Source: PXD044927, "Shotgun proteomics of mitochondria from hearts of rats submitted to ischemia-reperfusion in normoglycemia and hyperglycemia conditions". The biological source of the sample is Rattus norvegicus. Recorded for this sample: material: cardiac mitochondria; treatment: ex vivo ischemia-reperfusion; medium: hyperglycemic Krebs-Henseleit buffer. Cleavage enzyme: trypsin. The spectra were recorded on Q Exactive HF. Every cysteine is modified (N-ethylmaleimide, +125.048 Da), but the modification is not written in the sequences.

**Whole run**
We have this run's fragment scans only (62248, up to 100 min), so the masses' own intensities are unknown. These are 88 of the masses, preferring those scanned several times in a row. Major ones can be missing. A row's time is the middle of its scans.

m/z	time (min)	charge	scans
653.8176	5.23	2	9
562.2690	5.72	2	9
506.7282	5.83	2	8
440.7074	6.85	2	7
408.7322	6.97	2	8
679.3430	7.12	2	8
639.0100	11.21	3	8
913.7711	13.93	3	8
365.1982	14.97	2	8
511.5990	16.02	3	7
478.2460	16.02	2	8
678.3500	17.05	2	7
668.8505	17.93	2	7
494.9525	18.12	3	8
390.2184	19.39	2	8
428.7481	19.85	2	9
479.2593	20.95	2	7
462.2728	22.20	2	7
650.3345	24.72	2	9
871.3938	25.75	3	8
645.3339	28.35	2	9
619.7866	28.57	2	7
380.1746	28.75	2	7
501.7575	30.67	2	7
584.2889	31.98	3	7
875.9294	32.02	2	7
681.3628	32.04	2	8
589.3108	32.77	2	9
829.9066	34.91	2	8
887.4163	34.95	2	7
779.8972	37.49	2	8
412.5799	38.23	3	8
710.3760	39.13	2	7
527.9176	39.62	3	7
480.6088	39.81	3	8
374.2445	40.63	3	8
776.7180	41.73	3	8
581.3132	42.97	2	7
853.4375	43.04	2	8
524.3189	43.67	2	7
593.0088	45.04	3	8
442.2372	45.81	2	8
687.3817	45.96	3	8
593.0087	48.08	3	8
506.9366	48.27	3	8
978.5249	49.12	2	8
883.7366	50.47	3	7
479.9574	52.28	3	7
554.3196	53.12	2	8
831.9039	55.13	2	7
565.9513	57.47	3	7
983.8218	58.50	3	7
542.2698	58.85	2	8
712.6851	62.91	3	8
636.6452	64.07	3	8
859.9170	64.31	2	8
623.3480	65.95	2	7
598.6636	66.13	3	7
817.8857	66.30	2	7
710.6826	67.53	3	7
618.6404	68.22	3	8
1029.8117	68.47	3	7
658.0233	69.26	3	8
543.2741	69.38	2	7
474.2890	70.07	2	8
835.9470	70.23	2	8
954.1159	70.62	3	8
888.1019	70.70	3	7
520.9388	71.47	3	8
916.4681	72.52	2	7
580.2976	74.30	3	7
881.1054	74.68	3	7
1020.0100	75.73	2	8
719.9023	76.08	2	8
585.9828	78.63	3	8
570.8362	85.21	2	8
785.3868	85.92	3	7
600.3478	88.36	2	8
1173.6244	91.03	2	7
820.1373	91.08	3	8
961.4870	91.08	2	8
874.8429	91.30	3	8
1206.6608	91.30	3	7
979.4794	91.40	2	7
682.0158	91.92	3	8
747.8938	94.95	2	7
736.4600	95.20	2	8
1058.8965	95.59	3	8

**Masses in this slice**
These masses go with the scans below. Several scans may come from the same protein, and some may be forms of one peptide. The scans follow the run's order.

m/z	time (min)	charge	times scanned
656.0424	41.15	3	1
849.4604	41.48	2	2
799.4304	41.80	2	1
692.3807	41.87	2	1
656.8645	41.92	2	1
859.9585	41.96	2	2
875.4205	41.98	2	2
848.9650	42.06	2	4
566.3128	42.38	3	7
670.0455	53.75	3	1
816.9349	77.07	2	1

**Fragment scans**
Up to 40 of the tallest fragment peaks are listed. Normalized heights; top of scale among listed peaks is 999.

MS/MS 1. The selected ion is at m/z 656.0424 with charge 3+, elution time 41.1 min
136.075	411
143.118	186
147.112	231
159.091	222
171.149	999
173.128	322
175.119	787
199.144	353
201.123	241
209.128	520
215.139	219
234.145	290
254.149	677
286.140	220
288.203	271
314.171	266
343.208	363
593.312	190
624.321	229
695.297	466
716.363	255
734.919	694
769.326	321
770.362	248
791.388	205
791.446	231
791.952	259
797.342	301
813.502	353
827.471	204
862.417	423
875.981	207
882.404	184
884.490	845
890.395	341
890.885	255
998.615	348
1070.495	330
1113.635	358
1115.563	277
Top candidate: VVDALGNAIDGKGPVGSKIR
Chance of being right: 90%
Peaks accounted for:
171.149 a2
175.119 y1
199.144 b2
254.149 int. GPV
286.140 int. VDA
288.203 y2
314.171 b3
734.919 y15++
791.446 y16++
791.952 y16++ isotope
813.502 y8
875.981 y18-NH3++
884.490 y18++
998.615 y10
1113.635 y11

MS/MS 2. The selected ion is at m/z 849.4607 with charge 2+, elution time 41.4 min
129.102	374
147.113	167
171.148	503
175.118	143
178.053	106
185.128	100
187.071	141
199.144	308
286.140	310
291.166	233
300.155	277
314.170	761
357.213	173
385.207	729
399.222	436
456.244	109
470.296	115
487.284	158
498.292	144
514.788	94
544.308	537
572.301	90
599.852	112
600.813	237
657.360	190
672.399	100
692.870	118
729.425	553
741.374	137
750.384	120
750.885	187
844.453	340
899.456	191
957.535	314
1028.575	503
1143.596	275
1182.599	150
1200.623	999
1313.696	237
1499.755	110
Against scan 1, this peptide measures about 268.20 Da lighter. Recurring here: that scan's b2 and b3. Shifted by that mass, divided by the ion's charge: that scan's y15++ to 600.813 (y13++ here), y16++ to 657.360 (y14++ here), y18++ to 750.384 (y16++ here).
Top candidate: VVDALGN[Deamidated]AIDGKGPVGSK
Chance of being right: 99%
Peaks accounted for:
129.102 y1-H2O
147.113 y1
171.148 a2
185.128 int. AL
187.071 int. DA
199.144 b2
286.140 int. VDA
291.166 y3
300.155 int. DAL
314.170 b3
357.213 a4
385.207 b4
399.222 int. VDAL
470.296 a5
487.284 y5
498.292 b5
514.788 y11++
544.308 y6
572.301 y12++
600.813 y13++
657.360 y14++
672.399 y7
692.870 y15++
729.425 y8
741.374 b8
750.384 y16++
750.885 y16++ isotope
844.453 y9
957.535 y10
1028.575 y11
1143.596 y12
1182.599 y13-H2O
1200.623 y13
1313.696 y14
1499.755 y16

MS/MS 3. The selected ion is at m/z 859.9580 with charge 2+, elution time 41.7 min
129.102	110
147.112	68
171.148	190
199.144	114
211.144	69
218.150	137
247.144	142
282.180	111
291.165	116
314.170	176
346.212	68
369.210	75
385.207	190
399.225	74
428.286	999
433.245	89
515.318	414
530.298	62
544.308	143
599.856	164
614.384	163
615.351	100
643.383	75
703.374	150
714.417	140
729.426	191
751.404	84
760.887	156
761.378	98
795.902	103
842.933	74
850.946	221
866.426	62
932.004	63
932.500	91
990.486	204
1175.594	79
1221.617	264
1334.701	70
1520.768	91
Compared with scan 2, this peptide measures about 20.99 Da heavier. The peaks in common include that scan's b2, b3, b4, y1, y3, y6 and y8. Moved by the same mass, divided by the ion's charge: that scan's y13 to 1221.617, y14 to 1334.701, y15++ to 703.374, y16 to 1520.768, y16++ to 760.887.
Top candidate: VVDALGNAIDGKGPVGSK, carrying a sodium ion in place of a proton (+21.982 Da) at an undetermined site
Chance of being right: 90%
Peaks accounted for:
129.102 y1-H2O
147.112 y1
171.148 a2
199.144 b2
291.165 y3
314.170 b3
385.207 b4
399.225 int. VDAL
544.308 y6
703.374 y15++
729.426 y8
760.887 y16++
850.946 precursor-H2O++
866.426 y9
990.486 b10
1175.594 b12
1221.617 y13
1334.701 y14
1520.768 y16

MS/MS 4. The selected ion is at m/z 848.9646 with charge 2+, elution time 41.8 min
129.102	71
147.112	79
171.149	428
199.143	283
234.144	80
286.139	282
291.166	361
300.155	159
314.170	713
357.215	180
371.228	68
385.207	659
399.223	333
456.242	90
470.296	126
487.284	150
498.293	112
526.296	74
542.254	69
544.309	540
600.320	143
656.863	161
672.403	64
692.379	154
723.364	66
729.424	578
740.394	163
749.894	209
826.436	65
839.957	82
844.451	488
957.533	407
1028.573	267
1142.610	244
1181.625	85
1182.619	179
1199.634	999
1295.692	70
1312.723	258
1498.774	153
Compared with scan 2, the neutral mass is about 0.99 Da lighter. The peaks in common include that scan's y3, y5, y6, y7, y8, y9, y10 and y11. Shifted by that mass, divided by the ion's charge: that scan's b8 to 740.394, y12 to 1142.610, y13 to 1199.634, y13++ to 600.320, y14 to 1312.723.
Top candidate: VVDALGNAIDGKGPVGSK
Chance of being right: 99%
Peaks accounted for:
129.102 y1-H2O
147.112 y1
171.149 a2
199.143 b2
234.144 y2
286.139 int. VDA
291.166 y3
300.155 int. DAL
314.170 b3
357.215 a4
385.207 b4
399.223 int. VDAL
470.296 a5
487.284 y5
498.293 b5
526.296 y6-H2O
544.309 y6
600.320 y13++
656.863 y14++
672.403 y7
692.379 y15++
723.364 b8-NH3
729.424 y8
740.394 b8
749.894 y16++
826.436 y9-H2O
839.957 precursor-H2O++
844.451 y9
957.533 y10
1028.573 y11
1142.610 y12
1181.625 y13-H2O
1199.634 y13
1295.692 y14-NH3
1312.723 y14
1498.774 y16

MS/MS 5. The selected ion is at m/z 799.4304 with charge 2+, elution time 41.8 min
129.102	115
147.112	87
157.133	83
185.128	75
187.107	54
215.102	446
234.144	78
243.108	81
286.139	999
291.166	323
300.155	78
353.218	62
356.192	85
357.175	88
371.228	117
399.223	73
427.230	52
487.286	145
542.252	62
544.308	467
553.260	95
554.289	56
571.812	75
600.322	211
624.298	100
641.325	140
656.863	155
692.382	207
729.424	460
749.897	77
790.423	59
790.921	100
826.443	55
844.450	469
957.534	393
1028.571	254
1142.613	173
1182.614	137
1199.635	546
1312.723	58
Relative to scan 4, the neutral mass is about 99.07 Da lighter. Shared peaks include scan 4's y11, y12, y13, y13++, y14, y14++, y15++ and y16++. Shifted by that mass: that scan's b3 to 215.102 (b2 here), b4 to 286.139 (b3 here), b5 to 399.223 (b4 here), b8 to 641.325 (b7 here).
Top candidate: VDALGNAIDGKGPVGSK
Chance of being right: 99%
Peaks accounted for:
129.102 y1-H2O
147.112 y1
157.133 int. AL-CO
185.128 int. AL
187.107 a2
215.102 b2
234.144 y2
243.108 int. GNA
286.139 b3
291.166 y3
300.155 int. DAL
356.192 int. ALGN
357.175 int. DALG
371.228 a4
399.223 b4
487.286 y5
544.308 y6
553.260 b6-NH3
571.812 y12++
600.322 y13++
624.298 b7-NH3
641.325 b7
656.863 y14++
692.382 y15++
729.424 y8
749.897 y16++
790.423 precursor-H2O++
790.921 precursor-NH3++
826.443 y9-H2O
844.450 y9
957.534 y10
1028.571 y11
1142.613 y12
1182.614 y13-NH3
1199.635 y13
1312.723 y14

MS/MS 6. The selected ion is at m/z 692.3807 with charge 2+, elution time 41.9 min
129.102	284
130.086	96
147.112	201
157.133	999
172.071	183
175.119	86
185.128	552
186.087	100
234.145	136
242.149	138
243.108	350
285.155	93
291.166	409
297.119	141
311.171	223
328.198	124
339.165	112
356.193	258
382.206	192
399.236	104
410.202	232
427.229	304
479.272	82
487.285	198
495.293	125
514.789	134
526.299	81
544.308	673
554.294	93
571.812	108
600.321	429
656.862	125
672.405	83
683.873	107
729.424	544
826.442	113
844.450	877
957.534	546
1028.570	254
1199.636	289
Compared with scan 5, the neutral mass is about 214.10 Da lighter. Recurring here: scan 5's y8, y9, y10, y11, y12++, y13, y13++ and y14++. Moved by the same mass: that scan's b4 to 185.128 (b2 here), b7 to 427.229 (b5 here).
Top candidate: ALGNAIDGKGPVGSK
Chance of being right: 99%
Peaks accounted for:
129.102 y1-H2O
130.086 y1-NH3
147.112 y1
157.133 a2
172.071 int. GN
185.128 b2
186.087 int. NA
234.145 y2
242.149 b3
243.108 int. GNA
285.155 int. LGN
291.166 y3
311.171 int. GPVG
328.198 a4
339.165 b4-NH3
356.193 b4
399.236 a5
410.202 b5-NH3
427.229 b5
479.272 y10++
487.285 y5
514.789 y11++
526.299 y6-H2O
544.308 y6
571.812 y12++
600.321 y13++
656.862 y14++
672.405 y7
683.873 precursor-NH3++
729.424 y8
826.442 y9-H2O
844.450 y9
957.534 y10
1028.570 y11
1199.636 y13

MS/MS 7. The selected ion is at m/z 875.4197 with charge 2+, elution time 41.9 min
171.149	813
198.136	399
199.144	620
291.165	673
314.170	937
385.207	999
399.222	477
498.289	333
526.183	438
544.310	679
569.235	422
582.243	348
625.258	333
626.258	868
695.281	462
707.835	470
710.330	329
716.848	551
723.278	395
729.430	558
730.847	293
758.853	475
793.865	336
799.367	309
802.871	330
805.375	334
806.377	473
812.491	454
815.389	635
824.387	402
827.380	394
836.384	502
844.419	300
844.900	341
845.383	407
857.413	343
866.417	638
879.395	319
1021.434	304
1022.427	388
Top candidate: VVDALGNAIDGKGPVGSK with an iron(III) ion in place of three protons (+52.911 Da) (unlocalised)
Chance of being right: 40%
Peaks accounted for:
171.149 a2
199.144 b2
291.165 y3
314.170 b3
385.207 b4
399.222 int. VDAL
498.289 b5
544.310 y6
710.330 y15-NH3++
729.430 y8
758.853 b16++
793.865 b17-NH3++
866.417 precursor-H2O++
1021.434 b10

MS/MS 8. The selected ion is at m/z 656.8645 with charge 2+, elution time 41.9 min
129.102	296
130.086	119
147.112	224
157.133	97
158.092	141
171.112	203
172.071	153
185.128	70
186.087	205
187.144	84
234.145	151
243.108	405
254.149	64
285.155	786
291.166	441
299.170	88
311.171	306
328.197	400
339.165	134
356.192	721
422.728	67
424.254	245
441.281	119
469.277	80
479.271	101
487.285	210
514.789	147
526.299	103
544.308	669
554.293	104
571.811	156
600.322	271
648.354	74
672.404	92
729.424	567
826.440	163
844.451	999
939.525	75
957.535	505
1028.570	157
Against scan 6, the neutral mass is about 71.03 Da lighter. Shared peaks include scan 6's y8, y9, y10, y10++, y11, y11++, y12++ and y13++. Shifted by that mass: that scan's b3 to 171.112 (b2 here), b4 to 285.155 (b3 here), b5 to 356.192 (b4 here).
Top candidate: LGNAIDGKGPVGSK
Chance of being right: 99%
Peaks accounted for:
129.102 y1-H2O
130.086 y1-NH3
147.112 y1
157.133 int. AI-CO
158.092 int. NA-CO
171.112 b2
172.071 int. GN
185.128 int. AI
186.087 int. NA
234.145 y2
243.108 int. GNA
254.149 int. GPV
285.155 b3
291.166 y3
299.170 int. NAI
311.171 int. GPVG
328.197 a4
339.165 b4-NH3
356.192 b4
422.728 y9++
441.281 a5
469.277 b5
479.271 y10++
487.285 y5
514.789 y11++
526.299 y6-H2O
544.308 y6
571.811 y12++
600.322 y13++
648.354 precursor-NH3++
672.404 y7
729.424 y8
826.440 b9
844.451 y9
939.525 y10-H2O
957.535 y10
1028.570 y11

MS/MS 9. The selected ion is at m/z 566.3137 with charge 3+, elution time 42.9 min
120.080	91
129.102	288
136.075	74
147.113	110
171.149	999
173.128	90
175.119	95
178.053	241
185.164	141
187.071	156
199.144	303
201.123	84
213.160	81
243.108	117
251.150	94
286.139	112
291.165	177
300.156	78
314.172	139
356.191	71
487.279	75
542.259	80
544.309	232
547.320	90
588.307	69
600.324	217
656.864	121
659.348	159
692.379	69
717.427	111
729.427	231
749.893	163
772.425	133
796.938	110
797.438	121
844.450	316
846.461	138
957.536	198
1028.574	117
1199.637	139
The same neutral mass as scan 4, in a different charge state. The peaks in common include that scan's y9, y10, y11, y13, y13++, y14++, y15++ and y16++.
Top candidate: VVDALGNAIDGKGPVGSK
Chance of being right: 99%
Peaks accounted for:
129.102 y1-H2O
147.113 y1
171.149 a2
187.071 int. DA
199.144 b2
243.108 int. GNA
286.139 int. VDA
291.165 y3
300.156 int. DAL
314.172 b3
356.191 int. ALGN
487.279 y5
544.309 y6
600.324 y13++
656.864 y14++
692.379 y15++
729.427 y8
749.893 y16++
844.450 y9
957.536 y10
1028.574 y11
1199.637 y13

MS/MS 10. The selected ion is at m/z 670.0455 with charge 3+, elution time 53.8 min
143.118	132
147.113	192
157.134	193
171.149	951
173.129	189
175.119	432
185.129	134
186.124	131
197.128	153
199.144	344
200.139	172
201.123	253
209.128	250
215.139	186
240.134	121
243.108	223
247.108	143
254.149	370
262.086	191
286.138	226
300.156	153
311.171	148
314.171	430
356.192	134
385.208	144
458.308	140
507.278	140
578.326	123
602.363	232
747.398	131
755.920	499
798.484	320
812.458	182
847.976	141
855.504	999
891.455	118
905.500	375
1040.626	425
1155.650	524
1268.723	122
Against scan 1, the neutral mass is about 42.01 Da heavier. The peaks in common include that scan's b2, b3 and y1. Shifted by that mass, divided by the ion's charge: scan 1's y8 to 855.504, y10 to 1040.626, y11 to 1155.650, y15++ to 755.920, y16++ to 812.458.
Top candidate: VVDALGNAIDGKGPVGSK[Acetyl]IR
Chance of being right: 85%
Peaks accounted for:
143.118 imm. K(ac)
157.134 int. AL-CO
171.149 a2
175.119 y1
185.129 int. AL
186.124 int. GK
197.128 int. PV
199.144 b2
243.108 int. GNA
254.149 int. GPV
286.138 int. VDA
300.156 int. DAL
311.171 int. GPVG
314.171 b3
356.192 int. ALGN
385.208 b4
458.308 y3
578.326 y11++
602.363 y5
747.398 y15-NH3++
755.920 y15++
798.484 y7
812.458 y16++
847.976 y17++
855.504 y8
905.500 y18++
1040.626 y10
1155.650 y11
1268.723 y12

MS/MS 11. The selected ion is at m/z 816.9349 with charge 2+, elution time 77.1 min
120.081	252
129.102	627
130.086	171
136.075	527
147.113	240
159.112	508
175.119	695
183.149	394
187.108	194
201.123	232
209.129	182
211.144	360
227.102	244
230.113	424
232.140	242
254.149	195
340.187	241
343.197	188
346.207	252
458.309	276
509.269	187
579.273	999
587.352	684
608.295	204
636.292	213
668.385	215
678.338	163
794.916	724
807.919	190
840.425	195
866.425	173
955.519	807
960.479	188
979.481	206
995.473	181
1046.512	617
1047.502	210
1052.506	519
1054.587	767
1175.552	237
Top candidate: TGAIVDVPVGDELLGR with a sodium ion in place of a proton (+21.982 Da) (unlocalised)
Chance of being right: 90%
Peaks accounted for:
175.119 y1
230.113 b3
232.140 y2
254.149 int. PVG
343.197 b4
458.309 y4
579.273 b6
587.352 y5
678.338 b7
807.919 precursor-H2O++
955.519 y9
1046.512 b11
1054.587 y10
1175.552 b12

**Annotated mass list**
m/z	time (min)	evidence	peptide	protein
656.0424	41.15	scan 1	VVDALGNAIDGKGPVGSKIR	Atp5f1a
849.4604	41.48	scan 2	VVDALGN[Deamidated]AIDGKGPVGSK	Atp5f1a
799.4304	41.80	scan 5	VDALGNAIDGKGPVGSK	Atp5f1a
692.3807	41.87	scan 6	ALGNAIDGKGPVGSK	Atp5f1a
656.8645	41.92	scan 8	LGNAIDGKGPVGSK	Atp5f1a
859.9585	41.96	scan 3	VVDALGNAIDGKGPVGSK, carrying a sodium ion in place of a proton (+21.982 Da) at an undetermined site	Atp5f1a
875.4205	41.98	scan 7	VVDALGNAIDGKGPVGSK with an iron(III) ion in place of three protons (+52.911 Da); the site is not settled (only a guess)	Atp5f1a, if the peptide is right
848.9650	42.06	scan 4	VVDALGNAIDGKGPVGSK	Atp5f1a
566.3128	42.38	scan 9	VVDALGNAIDGKGPVGSK	Atp5f1a
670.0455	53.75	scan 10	VVDALGNAIDGKGPVGSK[Acetyl]IR	Atp5f1a
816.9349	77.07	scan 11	TGAIVDVPVGDELLGR, carrying a sodium ion in place of a proton (+21.982 Da) at an undetermined site	Atp5f1a

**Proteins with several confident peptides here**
- Scans 1, 2, 3, 4, 5, 6, 8, 9, 10 and 11: 6 peptides of ATP synthase F(1) complex subunit alpha, mitochondrial (Atp5f1a, P15999). These scans cover residues 134-169 of its 553 residues. Scan 7 may belong here too.